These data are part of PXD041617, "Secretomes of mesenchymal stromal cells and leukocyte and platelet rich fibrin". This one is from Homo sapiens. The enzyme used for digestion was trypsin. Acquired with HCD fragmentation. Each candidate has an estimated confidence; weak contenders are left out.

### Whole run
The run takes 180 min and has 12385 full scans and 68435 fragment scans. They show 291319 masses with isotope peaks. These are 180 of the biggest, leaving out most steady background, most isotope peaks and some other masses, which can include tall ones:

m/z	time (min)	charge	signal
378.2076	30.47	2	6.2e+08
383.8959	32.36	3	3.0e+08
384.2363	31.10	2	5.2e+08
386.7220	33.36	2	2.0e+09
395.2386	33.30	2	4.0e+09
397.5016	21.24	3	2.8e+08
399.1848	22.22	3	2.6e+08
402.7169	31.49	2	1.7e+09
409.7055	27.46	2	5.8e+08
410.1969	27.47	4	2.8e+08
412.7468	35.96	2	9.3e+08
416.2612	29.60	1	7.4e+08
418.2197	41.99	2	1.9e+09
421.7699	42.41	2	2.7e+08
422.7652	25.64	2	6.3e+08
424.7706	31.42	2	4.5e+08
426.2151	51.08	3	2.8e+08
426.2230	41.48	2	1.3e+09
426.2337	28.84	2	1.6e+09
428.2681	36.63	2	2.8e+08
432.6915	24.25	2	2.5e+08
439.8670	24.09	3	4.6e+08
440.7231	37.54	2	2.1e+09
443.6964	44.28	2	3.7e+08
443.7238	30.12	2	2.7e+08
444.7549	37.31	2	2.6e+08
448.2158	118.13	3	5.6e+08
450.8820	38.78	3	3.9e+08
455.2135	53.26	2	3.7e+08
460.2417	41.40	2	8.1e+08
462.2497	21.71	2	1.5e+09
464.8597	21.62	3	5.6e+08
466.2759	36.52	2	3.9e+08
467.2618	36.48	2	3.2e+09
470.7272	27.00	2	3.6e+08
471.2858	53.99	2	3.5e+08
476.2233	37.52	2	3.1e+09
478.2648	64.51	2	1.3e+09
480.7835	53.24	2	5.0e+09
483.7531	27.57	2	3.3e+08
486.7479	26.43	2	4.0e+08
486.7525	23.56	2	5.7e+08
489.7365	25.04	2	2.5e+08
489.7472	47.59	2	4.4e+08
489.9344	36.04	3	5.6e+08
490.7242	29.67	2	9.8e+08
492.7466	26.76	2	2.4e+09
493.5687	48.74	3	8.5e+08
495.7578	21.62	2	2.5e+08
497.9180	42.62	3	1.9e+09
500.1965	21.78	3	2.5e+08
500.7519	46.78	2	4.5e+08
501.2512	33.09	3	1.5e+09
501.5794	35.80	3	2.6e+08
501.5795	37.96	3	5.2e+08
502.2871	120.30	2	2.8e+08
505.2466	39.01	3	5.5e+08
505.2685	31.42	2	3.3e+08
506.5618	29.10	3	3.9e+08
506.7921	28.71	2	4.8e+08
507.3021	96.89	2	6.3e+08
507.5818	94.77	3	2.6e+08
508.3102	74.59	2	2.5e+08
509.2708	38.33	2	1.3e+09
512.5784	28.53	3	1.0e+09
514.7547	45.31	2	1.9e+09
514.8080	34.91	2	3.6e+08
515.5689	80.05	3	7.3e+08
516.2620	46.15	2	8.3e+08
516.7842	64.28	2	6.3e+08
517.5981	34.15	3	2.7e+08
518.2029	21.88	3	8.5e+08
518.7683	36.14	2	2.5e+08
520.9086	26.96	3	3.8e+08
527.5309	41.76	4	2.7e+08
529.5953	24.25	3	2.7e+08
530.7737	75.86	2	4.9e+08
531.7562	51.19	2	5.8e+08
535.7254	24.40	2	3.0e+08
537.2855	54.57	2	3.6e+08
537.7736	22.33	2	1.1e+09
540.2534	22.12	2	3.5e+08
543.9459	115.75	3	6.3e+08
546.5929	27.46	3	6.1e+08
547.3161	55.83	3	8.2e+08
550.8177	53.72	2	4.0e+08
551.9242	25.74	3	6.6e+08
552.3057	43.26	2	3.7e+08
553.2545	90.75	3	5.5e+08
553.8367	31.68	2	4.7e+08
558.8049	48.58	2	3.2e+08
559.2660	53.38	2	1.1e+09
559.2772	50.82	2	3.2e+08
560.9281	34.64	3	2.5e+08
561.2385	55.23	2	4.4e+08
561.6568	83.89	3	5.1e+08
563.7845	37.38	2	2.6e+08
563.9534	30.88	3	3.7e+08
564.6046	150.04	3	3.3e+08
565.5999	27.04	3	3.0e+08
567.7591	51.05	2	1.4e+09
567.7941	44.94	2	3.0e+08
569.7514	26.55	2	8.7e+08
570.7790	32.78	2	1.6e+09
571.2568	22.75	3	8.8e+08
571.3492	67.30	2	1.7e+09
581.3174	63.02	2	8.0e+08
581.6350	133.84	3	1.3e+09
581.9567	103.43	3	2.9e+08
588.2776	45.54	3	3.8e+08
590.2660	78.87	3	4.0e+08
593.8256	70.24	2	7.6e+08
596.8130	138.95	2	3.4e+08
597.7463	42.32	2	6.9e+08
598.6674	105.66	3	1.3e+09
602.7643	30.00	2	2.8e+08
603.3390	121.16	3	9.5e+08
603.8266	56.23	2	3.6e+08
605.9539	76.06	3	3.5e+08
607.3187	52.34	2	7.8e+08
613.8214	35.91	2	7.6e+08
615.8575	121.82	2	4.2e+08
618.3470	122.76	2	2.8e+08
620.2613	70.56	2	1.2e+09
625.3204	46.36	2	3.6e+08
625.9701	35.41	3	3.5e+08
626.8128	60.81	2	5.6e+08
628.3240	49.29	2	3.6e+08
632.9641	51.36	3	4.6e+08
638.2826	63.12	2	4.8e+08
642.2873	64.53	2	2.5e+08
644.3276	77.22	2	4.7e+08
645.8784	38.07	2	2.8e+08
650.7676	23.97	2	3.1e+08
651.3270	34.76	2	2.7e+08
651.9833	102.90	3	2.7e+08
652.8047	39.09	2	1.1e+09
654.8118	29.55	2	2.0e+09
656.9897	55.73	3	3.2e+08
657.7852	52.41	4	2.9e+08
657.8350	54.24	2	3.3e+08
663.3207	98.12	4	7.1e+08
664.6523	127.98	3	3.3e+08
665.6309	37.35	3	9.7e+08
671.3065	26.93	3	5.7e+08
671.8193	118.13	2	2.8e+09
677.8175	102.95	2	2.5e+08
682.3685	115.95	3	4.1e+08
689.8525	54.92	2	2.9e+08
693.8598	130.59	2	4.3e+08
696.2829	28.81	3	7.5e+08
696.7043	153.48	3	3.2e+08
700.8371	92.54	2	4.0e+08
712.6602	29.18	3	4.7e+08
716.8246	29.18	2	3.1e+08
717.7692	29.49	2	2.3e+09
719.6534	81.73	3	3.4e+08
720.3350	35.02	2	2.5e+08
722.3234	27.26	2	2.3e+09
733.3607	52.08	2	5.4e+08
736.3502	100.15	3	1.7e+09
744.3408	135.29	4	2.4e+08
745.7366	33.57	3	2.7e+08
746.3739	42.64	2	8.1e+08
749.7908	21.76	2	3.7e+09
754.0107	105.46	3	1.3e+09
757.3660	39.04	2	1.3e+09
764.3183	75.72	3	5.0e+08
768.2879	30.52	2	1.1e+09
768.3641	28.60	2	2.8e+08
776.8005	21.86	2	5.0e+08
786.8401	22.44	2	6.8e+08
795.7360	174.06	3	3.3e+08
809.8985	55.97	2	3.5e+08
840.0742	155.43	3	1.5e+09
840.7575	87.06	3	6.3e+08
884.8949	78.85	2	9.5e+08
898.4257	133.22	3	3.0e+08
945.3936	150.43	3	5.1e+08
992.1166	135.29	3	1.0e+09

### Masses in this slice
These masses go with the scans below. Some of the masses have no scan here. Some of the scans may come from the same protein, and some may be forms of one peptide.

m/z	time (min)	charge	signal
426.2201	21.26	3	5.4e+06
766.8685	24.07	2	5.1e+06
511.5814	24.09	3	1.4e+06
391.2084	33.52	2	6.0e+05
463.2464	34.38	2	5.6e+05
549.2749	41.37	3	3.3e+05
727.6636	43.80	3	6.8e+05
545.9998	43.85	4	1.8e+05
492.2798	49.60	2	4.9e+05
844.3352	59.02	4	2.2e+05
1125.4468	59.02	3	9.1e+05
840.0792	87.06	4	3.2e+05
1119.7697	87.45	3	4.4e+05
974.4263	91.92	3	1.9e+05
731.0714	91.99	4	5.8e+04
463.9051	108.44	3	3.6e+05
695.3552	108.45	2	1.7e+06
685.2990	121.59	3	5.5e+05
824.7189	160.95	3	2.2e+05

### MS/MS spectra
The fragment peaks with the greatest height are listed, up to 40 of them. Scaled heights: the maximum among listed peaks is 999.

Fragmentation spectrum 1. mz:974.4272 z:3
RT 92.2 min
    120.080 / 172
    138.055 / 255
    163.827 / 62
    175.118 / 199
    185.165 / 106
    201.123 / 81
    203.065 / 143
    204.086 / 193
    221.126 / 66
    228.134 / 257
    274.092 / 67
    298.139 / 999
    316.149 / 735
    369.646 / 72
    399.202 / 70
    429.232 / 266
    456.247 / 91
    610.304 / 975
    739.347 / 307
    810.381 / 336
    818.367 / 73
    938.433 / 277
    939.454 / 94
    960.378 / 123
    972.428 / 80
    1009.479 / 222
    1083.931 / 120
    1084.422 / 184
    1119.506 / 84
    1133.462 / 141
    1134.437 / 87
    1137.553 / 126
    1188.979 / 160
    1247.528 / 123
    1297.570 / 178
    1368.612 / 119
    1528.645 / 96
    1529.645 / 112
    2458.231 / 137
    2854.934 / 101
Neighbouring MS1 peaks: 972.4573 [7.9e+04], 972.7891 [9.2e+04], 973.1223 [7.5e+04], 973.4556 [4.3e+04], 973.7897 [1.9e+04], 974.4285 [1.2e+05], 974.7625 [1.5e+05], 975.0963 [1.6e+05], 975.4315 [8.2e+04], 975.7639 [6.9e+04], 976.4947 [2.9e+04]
Putative IDs:
1. DSLIVQVTFDC(+57.02)DC(+57.02)AC(+57.02)QAQAEPNSHR (very strong)
Interpreted peaks:
ion	m/z
b3-H2O	298.14
y5	610.30
b3	316.15
y7	810.38
y6	739.35
y8	938.43
b4	429.23
VQ internal	228.13
y9	1009.48
y1	175.12
y11	1297.57
Imm-F	120.08
y20-NH3^2+	1188.98
b2	203.07
y19^2+	1133.46
y10	1137.55
y18^2+	1083.93
y12	1368.61
y13 iso1	1529.65
y13	1528.65
SL internal	201.12
y3	399.20

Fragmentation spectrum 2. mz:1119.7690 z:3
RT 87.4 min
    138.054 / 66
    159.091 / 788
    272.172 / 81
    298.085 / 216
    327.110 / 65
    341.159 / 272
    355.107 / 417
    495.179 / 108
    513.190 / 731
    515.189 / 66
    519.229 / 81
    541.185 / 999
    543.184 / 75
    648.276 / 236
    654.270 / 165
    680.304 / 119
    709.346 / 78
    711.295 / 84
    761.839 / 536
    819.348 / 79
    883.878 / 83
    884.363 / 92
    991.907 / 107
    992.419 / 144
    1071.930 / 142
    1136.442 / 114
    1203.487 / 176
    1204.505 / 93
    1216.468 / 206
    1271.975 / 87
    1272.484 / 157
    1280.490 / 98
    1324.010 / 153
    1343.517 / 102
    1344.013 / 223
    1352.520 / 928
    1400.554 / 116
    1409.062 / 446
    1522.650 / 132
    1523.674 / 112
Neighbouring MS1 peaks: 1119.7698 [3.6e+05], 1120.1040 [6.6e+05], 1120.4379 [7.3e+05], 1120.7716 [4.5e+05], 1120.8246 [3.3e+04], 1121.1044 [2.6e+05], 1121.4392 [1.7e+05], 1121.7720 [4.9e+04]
Putative IDs:
1. C(+39.99)GPGWLGSQC(+57.02)EC(+57.02)SEEDYRPSQQDEC(+57.02)SPR (moderate)
Interpreted peaks:
ion	m/z
b5	541.19
y22^2+	1352.52
Imm-W	159.09
a5	513.19
y12^2+	761.84
y23^2+	1409.06
b4	355.11
PGW internal	341.16
y5	648.28
y22-NH3^2+	1344.01
b3	298.09
y19^2+	1216.47
y10	1203.49
b6	654.27
y20-NH3^2+ iso1	1272.48
y21^2+	1324.01
y17^2+	1071.93
y12	1522.65
y11^2+	680.30
y23-NH3^2+	1400.55
y18^2+	1136.44
y16^2+	991.91
y22-H2O^2+	1343.52
y20^2+	1280.49
y20-NH3^2+	1271.98
b7	711.30
y14^2+	883.88
y2	272.17
y4	519.23
y13^2+	819.35
a4	327.11

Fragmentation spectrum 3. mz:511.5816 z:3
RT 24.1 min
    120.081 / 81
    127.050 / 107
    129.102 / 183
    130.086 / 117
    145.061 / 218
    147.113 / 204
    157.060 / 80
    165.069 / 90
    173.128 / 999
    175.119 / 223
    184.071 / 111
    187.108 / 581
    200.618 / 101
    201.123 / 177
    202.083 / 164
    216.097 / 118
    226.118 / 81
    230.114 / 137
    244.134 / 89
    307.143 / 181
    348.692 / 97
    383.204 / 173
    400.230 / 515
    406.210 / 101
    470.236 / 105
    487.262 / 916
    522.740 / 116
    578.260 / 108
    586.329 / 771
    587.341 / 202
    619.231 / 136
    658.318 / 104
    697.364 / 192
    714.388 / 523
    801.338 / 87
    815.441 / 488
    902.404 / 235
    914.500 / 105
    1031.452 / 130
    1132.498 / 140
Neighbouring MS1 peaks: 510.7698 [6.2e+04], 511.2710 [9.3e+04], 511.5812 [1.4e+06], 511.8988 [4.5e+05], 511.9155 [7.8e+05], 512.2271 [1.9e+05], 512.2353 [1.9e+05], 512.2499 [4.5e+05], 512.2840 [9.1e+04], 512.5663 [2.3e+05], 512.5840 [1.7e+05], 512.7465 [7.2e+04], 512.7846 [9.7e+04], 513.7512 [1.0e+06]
Putative IDs:
1. GSGDSSQVTQVSPQR (very strong)
Interpreted peaks:
ion	m/z
VT-CO internal	173.13
y4	487.26
y5	586.33
VS internal	187.11
y6	714.39
y3	400.23
y7	815.44
y1	175.12
b2	145.06
y6-NH3	697.36
VT internal	201.12
y3-NH3	383.20
b3	202.08
TQ internal	230.11
b7	619.23
SQ internal	216.10
b3-H2O	184.07
b2-H2O	127.05
y4-NH3	470.24
y8	914.50
y3^2+	200.62
y6-H2O^2+	348.69
y4^2+	244.13
b9-H2O	801.34
PQ internal	226.12

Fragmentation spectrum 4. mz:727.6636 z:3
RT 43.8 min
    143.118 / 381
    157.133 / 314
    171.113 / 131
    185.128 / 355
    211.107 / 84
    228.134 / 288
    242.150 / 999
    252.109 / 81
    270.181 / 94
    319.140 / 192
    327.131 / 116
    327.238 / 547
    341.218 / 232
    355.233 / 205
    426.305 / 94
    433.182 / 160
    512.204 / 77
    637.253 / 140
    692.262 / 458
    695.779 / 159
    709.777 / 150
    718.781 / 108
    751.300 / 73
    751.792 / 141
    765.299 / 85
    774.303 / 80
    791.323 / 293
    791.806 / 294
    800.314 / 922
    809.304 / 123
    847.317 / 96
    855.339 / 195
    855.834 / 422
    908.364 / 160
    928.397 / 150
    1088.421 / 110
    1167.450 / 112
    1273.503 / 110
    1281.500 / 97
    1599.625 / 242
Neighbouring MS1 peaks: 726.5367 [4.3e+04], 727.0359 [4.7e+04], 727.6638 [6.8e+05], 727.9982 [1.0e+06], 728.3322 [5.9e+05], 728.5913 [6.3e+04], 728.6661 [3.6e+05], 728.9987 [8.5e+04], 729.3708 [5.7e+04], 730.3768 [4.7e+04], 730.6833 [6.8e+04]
Putative IDs:
1. LAGIVQPNDGQC(+57.02)HVGSDNHY (very strong)
Interpreted peaks:
ion	m/z
b3	242.15
y14^2+	800.31
a4	327.24
y6	692.26
y15-NH3^2+	855.83
GI-CO internal	143.12
b2	185.13
a2	157.13
y14-NH3^2+	791.81
VQ internal	228.13
y14	1599.63
IVQ internal	341.22
b4	355.23
y15-H2O^2+	855.34
y2	319.14
y3	433.18
y8	928.40
y13^2+	751.79
y11^2+	637.25
GI internal	171.11
PND internal	327.13
y9	1088.42
y11	1273.50
GIV internal	270.18
NH internal	252.11
y7-NH3	774.30

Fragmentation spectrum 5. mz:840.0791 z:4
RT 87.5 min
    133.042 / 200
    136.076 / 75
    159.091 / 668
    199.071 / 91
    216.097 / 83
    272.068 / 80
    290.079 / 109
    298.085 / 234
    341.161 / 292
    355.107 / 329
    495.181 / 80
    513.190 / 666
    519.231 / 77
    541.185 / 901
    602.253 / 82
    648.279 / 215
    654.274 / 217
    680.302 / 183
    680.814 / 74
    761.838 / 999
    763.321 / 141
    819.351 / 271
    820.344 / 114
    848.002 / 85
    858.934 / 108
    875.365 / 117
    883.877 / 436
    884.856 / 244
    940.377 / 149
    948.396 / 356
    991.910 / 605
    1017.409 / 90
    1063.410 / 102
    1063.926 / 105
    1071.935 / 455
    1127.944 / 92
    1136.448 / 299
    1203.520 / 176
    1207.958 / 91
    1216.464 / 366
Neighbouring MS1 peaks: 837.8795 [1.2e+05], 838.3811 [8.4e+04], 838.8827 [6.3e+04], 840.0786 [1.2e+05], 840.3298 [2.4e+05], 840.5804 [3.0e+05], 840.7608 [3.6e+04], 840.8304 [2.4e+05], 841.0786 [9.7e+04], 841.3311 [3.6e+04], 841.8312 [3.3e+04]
Putative IDs:
1. C(+39.99)GPGWLGSQC(+57.02)EC(+57.02)SEEDYRPSQQDEC(+57.02)SPR (moderate)
Interpreted peaks:
ion	m/z
y12^2+	761.84
b5	541.19
Imm-W	159.09
a5	513.19
y16^2+	991.91
y17^2+	1071.94
y14^2+	883.88
y19^2+	1216.46
y15^2+	948.40
b4	355.11
y18^2+	1136.45
PGW internal	341.16
y13^2+	819.35
b3	298.09
b6	654.27
y5	648.28
Imm-C(cam)	133.04
y11^2+	680.30
y10	1203.52
y14-NH3^2+	875.37
C(+57.02)E internal	290.08
y17-NH3^2+	1063.41
y18-NH3^2+	1127.94
y19-NH3^2+	1207.96
SQ internal	216.10
y10^2+	602.25
C(+57.02)E-H2O internal	272.07
y4	519.23
Imm-Y	136.08

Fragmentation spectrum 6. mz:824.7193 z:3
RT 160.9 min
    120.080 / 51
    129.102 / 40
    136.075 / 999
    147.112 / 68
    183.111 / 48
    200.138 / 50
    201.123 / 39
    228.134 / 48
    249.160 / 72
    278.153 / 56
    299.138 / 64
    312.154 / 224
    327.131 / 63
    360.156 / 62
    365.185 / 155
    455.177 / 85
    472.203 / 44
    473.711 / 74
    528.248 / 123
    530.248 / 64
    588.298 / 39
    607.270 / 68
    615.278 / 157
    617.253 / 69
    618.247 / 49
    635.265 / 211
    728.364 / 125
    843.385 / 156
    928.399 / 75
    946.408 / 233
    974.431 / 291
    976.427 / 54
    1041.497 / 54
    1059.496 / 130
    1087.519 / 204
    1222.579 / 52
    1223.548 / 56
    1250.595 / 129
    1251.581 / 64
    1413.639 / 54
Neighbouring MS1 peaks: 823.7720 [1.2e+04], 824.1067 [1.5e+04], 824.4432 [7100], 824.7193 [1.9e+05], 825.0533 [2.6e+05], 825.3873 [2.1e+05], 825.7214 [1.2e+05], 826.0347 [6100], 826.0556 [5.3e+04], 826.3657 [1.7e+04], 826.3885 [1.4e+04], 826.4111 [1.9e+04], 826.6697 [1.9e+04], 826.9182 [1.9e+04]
Putative IDs:
1. QVEDYPVDIYYLMDLSYSMK (very strong)
Interpreted peaks:
ion	m/z
Imm-Y	136.08
y8	974.43
b8	946.41
PVD internal	312.15
b5	635.27
y9	1087.52
y5	615.28
y7	843.39
y3	365.19
b9	1059.50
y6	728.36
y4	528.25
b4-NH3	455.18
b8-H2O	928.40
b5-H2O	617.25
y1	147.11
a5	607.27
y5-H2O^2+	299.14
YY internal	327.13
LMD internal	360.16
y2	278.15
b9-H2O	1041.50
y11	1413.64
a2	200.14
LS-H2O internal	183.11
b2	228.13
b4	472.20
y1-H2O	129.10
LS internal	201.12
PVDIY internal	588.30

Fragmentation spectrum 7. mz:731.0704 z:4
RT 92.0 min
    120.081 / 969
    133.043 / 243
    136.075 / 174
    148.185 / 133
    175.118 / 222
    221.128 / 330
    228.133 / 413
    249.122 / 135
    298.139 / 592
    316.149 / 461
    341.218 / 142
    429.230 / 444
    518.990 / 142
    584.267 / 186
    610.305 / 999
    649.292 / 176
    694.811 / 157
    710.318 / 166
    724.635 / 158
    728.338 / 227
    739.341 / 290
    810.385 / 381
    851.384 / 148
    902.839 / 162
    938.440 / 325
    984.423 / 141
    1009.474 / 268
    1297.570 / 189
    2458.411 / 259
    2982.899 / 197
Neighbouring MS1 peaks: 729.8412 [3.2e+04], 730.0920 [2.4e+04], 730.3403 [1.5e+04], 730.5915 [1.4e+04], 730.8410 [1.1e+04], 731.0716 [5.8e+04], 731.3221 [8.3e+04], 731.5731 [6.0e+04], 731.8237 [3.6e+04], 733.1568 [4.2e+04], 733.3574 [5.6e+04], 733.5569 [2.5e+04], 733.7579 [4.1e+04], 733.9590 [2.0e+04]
The same neutral mass as scan 1, at another charge and at about the same time. The peaks in common include that scan's b4, y1, y5, y6, y7, y8, y9 and y11.
Putative IDs:
1. DSLIVQVTFDC(+57.02)DC(+57.02)AC(+57.02)QAQAEPNSHR (strong)
Interpreted peaks:
ion	m/z
y5	610.31
Imm-F	120.08
b3-H2O	298.14
b3	316.15
b4	429.23
VQ internal	228.13
y7	810.39
TF-CO internal	221.13
y8	938.44
y6	739.34
y9	1009.47
Imm-C(cam)	133.04
y1	175.12
y11	1297.57
y11^2+	649.29
IVQ internal	341.22
TF internal	249.12

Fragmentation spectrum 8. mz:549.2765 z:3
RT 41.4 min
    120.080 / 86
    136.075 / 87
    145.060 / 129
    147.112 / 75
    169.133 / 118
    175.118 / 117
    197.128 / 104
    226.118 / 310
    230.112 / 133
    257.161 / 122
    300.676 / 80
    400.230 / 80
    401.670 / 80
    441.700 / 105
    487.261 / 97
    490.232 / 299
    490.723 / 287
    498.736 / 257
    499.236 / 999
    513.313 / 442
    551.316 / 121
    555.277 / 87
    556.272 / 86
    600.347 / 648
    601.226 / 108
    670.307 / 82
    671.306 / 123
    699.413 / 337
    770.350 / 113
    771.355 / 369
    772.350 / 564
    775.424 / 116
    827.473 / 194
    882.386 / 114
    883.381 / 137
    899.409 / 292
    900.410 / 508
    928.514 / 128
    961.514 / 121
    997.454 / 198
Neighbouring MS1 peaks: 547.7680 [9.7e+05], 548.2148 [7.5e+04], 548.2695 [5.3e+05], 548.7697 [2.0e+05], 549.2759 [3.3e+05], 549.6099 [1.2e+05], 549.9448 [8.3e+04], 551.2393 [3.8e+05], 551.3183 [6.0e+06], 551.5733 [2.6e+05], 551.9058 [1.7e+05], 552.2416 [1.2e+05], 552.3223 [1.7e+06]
Compared with scan 3, this peptide measures about 113.08 Da heavier. Recurring here: scan 3's b2. Shifted by that mass, divided by the ion's charge: scan 3's y3 to 513.31 (y4 here), y3^2+ to 257.16 (y4^2+ here), y4 to 600.35 (y5 here), y4^2+ to 300.68 (y5^2+ here), y5 to 699.41 (y6 here).
Putative IDs:
1. GSGDSSQVTQVSPQRI (strong)
Interpreted peaks:
ion	m/z
y5	600.35
y4	513.31
y6	699.41
y7	827.47
b2	145.06
y8	928.51
y4^2+	257.16
b7-H2O	601.23
y5^2+	300.68

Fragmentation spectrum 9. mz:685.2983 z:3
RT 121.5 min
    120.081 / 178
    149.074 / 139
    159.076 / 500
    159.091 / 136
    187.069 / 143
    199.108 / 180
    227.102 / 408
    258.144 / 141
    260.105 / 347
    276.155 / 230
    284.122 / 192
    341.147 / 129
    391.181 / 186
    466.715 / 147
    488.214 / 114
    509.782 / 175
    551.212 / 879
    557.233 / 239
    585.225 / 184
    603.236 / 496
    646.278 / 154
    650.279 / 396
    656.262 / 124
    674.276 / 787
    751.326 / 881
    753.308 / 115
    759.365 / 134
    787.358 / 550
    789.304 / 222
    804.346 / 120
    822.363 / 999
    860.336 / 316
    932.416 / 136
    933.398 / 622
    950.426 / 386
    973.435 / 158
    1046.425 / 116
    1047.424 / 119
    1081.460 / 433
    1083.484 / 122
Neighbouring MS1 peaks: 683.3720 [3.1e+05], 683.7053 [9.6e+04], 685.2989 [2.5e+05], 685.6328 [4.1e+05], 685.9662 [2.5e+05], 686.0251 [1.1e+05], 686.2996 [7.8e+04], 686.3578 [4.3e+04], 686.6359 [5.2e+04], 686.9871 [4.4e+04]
Putative IDs:
1. DAPEGGFDAIMQATVC(+57.02)DEK (very strong)
Interpreted peaks:
ion	m/z
y7	822.36
y6	751.33
y4	551.21
b7	674.28
y8-NH3	933.40
a2	159.08
PEGGFD internal	603.24
y9	1081.46
PE internal	227.10
y5	650.28
y8	950.43
MQ internal	260.11
b9	860.34
y2	276.16
b8	789.30
b3	284.12
y3	391.18
PE-CO internal	199.11
Imm-F	120.08
a7	646.28
b2	187.07
y2-H2O	258.14
y8-H2O	932.42
PEGG internal	341.15
b7-H2O	656.26
y7-H2O	804.35
PEGGF internal	488.21

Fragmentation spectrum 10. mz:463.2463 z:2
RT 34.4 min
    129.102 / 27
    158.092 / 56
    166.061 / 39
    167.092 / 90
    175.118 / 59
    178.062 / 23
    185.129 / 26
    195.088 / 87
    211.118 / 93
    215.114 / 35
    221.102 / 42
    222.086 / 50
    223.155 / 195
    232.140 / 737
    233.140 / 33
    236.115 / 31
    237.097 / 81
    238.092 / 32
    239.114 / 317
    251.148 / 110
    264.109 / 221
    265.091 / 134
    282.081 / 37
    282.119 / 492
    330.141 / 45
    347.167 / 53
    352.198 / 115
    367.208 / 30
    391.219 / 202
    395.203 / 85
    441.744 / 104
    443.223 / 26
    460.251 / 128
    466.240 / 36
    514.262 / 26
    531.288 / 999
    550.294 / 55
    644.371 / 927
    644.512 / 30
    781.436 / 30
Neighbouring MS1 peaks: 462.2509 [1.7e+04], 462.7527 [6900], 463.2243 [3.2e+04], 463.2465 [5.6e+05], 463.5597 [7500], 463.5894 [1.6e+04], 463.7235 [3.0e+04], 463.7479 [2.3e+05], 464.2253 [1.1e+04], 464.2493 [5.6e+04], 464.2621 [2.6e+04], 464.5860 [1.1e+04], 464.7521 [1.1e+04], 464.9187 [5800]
Putative IDs:
1. (+43.01)-THIALDGR (strong)
Interpreted peaks:
ion	m/z
y5	531.29
y6	644.37
y2	232.14
b2	282.12
b2-H2O	264.11
y7^2+	391.22
HI-CO internal	223.16
y4	460.25
HI internal	251.15
b3	395.20
y1	175.12
y1-NH3	158.09
y3	347.17
y3-NH3	330.14
b4	466.24
y2-NH3	215.11
a3	367.21
y7	781.44
y5-NH3	514.26
y4-NH3	443.22
IA internal	185.13

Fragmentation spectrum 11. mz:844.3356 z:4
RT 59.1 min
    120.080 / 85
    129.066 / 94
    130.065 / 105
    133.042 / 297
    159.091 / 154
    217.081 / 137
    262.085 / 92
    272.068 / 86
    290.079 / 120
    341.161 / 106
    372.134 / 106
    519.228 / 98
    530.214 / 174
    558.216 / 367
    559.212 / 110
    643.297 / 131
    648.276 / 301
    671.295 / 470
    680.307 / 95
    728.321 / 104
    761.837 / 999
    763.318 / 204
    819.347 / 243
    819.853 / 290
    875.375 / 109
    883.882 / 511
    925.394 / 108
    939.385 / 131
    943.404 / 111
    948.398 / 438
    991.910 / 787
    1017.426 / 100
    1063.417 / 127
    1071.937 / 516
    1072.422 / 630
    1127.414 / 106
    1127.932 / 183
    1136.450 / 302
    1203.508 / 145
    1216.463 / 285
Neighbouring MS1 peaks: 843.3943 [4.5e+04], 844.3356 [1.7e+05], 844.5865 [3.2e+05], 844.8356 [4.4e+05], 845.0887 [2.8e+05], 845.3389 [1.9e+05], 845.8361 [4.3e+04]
Putative IDs:
1. C(+57.02)GPGWLGSQC(+57.02)EC(+57.02)SEEDYRPSQQDEC(+57.02)SPR (very strong)
Interpreted peaks:
ion	m/z
y12^2+	761.84
y16^2+	991.91
y17^2+	1071.94
y14^2+	883.88
b6	671.30
y15^2+	948.40
b5	558.22
y18^2+	1136.45
y5	648.28
a1	133.04
y13^2+ iso1	819.85
y19^2+	1216.46
y13^2+	819.35
y6	763.32
y18-NH3^2+	1127.93
a5	530.21
Imm-W	159.09
y10	1203.51
SE internal	217.08
y15-H2O^2+	939.39
y17-NH3^2+	1063.42
C(+57.02)E internal	290.08
b9	943.40
y14-NH3^2+	875.38
b9-H2O	925.39
b4	372.13
PGW internal	341.16
b7	728.32
y4	519.23
y11^2+	680.31
C(+57.02)E-CO internal	262.09
C(+57.02)E-H2O internal	272.07

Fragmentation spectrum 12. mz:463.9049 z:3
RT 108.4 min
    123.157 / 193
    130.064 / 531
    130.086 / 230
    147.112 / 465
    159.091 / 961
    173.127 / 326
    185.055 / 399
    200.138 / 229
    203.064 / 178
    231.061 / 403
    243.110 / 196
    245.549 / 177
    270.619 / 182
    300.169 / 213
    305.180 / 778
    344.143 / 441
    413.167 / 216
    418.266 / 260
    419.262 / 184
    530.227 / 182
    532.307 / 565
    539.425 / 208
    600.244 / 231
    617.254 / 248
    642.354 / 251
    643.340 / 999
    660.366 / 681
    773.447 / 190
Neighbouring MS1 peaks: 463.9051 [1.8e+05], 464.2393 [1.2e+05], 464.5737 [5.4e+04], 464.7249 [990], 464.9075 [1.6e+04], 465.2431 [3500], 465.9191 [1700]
Putative IDs:
1. DDLWSIQNLGTK (very strong)
Interpreted peaks:
ion	m/z
y6-NH3	643.34
Imm-W	159.09
y3	305.18
y6	660.37
y5	532.31
y1	147.11
b3	344.14
b2	231.06
y4	418.27
y6-H2O	642.35
b5	617.25
y1-NH3	130.09
LW internal	300.17
QN internal	243.11
y7	773.45
b4	530.23
a2	203.06

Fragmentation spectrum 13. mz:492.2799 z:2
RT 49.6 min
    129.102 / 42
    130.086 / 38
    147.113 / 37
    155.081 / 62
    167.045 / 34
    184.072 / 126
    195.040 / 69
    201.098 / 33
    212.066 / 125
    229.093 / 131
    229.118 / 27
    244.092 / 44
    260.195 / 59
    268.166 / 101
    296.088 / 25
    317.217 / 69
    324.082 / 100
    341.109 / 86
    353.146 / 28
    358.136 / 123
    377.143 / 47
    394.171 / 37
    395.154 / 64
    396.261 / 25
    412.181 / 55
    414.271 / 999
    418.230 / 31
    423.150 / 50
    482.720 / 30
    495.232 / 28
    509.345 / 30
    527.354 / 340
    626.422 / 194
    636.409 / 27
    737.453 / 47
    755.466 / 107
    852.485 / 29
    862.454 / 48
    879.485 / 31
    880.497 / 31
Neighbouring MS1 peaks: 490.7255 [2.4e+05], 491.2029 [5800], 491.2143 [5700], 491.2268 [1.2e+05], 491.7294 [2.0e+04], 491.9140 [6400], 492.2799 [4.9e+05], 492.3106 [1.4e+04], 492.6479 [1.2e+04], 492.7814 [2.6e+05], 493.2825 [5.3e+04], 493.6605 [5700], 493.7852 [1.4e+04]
Putative IDs:
1. NNEVIPGLK (very strong)
Interpreted peaks:
ion	m/z
y4	414.27
y5	527.35
y6	626.42
b2	229.09
b2-NH3	212.07
b3	358.14
y7	755.47
IPG internal	268.17
b3-NH3	341.11
y3	317.22
PG internal	155.08
y2	260.20
y7-H2O	737.45
NE internal	244.09
y1-H2O	129.10
y1-NH3	130.09
y1	147.11
a2	201.10
y8-NH3	852.49
EV internal	229.12
y4-H2O	396.26

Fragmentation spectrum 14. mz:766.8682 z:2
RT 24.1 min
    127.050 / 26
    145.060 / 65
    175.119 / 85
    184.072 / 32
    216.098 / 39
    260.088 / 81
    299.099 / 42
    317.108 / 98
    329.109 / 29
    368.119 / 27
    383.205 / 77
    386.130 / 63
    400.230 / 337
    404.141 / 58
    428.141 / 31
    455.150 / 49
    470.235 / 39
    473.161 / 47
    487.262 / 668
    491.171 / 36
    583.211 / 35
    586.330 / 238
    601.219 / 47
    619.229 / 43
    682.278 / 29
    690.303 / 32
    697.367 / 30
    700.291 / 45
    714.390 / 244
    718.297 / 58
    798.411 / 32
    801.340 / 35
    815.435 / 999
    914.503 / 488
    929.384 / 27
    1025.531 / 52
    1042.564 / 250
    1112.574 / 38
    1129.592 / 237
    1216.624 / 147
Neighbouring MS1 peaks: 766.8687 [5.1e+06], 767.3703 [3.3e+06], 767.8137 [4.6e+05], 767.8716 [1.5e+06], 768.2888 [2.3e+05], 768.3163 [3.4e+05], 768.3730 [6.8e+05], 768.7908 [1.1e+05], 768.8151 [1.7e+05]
Same neutral mass as scan 3, at another charge and at about the same time. Shared peaks include scan 3's b7, y1, y3, y4, y5, y6, y7 and y8.
Putative IDs:
1. GSGDSSQVTQVSPQR (very strong)
Interpreted peaks:
ion	m/z
y7	815.44
y4	487.26
y8	914.50
y3	400.23
y9	1042.56
y6	714.39
y5	586.33
y10	1129.59
y11	1216.62
b4	317.11
y1	175.12
SGD internal	260.09
y3-NH3	383.21
b2	145.06
b5-H2O	386.13
b8	718.30
b5	404.14
y9-NH3	1025.53
b7-H2O	601.22
b6-H2O	473.16
b8-H2O	700.29
b7	619.23
b4-H2O	299.10
SQ internal	216.10
y4-NH3	470.24
y10-NH3	1112.57
b6	491.17
b9-H2O	801.34
b3-H2O	184.07
a8	690.30
y7-NH3	798.41
y6-NH3	697.37
b10-H2O	929.38
b2-H2O	127.05

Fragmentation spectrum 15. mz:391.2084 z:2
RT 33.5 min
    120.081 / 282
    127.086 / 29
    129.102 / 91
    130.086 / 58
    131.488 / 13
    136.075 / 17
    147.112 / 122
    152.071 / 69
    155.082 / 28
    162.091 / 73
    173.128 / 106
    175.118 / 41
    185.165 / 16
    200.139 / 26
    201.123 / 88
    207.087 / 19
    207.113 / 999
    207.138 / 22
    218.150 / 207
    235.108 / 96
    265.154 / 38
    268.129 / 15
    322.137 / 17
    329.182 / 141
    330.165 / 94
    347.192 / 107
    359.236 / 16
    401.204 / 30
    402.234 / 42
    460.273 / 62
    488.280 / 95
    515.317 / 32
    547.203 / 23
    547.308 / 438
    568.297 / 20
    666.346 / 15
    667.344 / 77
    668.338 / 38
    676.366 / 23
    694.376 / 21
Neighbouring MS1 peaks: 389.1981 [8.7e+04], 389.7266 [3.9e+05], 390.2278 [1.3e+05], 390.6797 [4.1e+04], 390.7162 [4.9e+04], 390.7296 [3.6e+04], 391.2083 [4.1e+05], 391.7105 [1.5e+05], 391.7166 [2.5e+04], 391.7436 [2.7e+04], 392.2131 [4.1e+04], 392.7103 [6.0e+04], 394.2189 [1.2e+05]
Putative IDs:
1. SFSIEAK (very strong)
Interpreted peaks:
ion	m/z
a2	207.11
y5	547.31
Imm-F	120.08
y2	218.15
y3-H2O	329.18
y1	147.11
y3	347.19
b2	235.11
y3-NH3	330.17
y1-H2O	129.10
y2-NH3	201.12
y4	460.27
y1-NH3	130.09
y5-H2O^2+	265.15
SIEA internal	401.20
y2-H2O	200.14
y6-H2O	676.37
y6	694.38
b3	322.14

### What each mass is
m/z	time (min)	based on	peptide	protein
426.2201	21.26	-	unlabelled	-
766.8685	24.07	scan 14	GSGDSSQVTQVSPQR	ITGB3
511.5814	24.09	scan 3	GSGDSSQVTQVSPQR	ITGB3
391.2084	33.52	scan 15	SFSIEAK	ITGB3
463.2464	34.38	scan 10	(+43.01)-THIALDGR	ITGB3
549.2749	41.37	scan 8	GSGDSSQVTQVSPQRI	ITGB3
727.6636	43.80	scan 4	LAGIVQPNDGQC(+57.02)HVGSDNHY	ITGB3
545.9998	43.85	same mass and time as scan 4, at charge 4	LAGIVQPNDGQC(+57.02)HVGSDNHY	ITGB3
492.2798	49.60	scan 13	NNEVIPGLK	ITGB3
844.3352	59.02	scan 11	C(+57.02)GPGWLGSQC(+57.02)EC(+57.02)SEEDYRPSQQDEC(+57.02)SPR	ITGB3
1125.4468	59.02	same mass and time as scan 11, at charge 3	C(+57.02)GPGWLGSQC(+57.02)EC(+57.02)SEEDYRPSQQDEC(+57.02)SPR	ITGB3
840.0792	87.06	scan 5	C(+39.99)GPGWLGSQC(+57.02)EC(+57.02)SEEDYRPSQQDEC(+57.02)SPR (uncertain)	ITGB3, if the peptide is right
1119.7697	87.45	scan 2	C(+39.99)GPGWLGSQC(+57.02)EC(+57.02)SEEDYRPSQQDEC(+57.02)SPR (uncertain)	ITGB3, if the peptide is right
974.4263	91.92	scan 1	DSLIVQVTFDC(+57.02)DC(+57.02)AC(+57.02)QAQAEPNSHR	ITGB3
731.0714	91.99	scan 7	DSLIVQVTFDC(+57.02)DC(+57.02)AC(+57.02)QAQAEPNSHR	ITGB3
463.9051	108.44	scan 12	DDLWSIQNLGTK	ITGB3
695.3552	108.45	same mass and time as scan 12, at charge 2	DDLWSIQNLGTK	ITGB3
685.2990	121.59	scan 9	DAPEGGFDAIMQATVC(+57.02)DEK	ITGB3
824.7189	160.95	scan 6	QVEDYPVDIYYLMDLSYSMK	ITGB3

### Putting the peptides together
- Scans 1, 3, 4, 6, 7, 8, 9, 10, 11, 12, 13, 14 and 15: 11 peptides of Integrin beta-3 (ITGB3, P05106). These scans cover residues 99-114, 132-163, 243-261, 280-307, 402-410, 422-428, 449-473 and 488-515 of its 788 residues. Scans 2 and 5 may belong here too.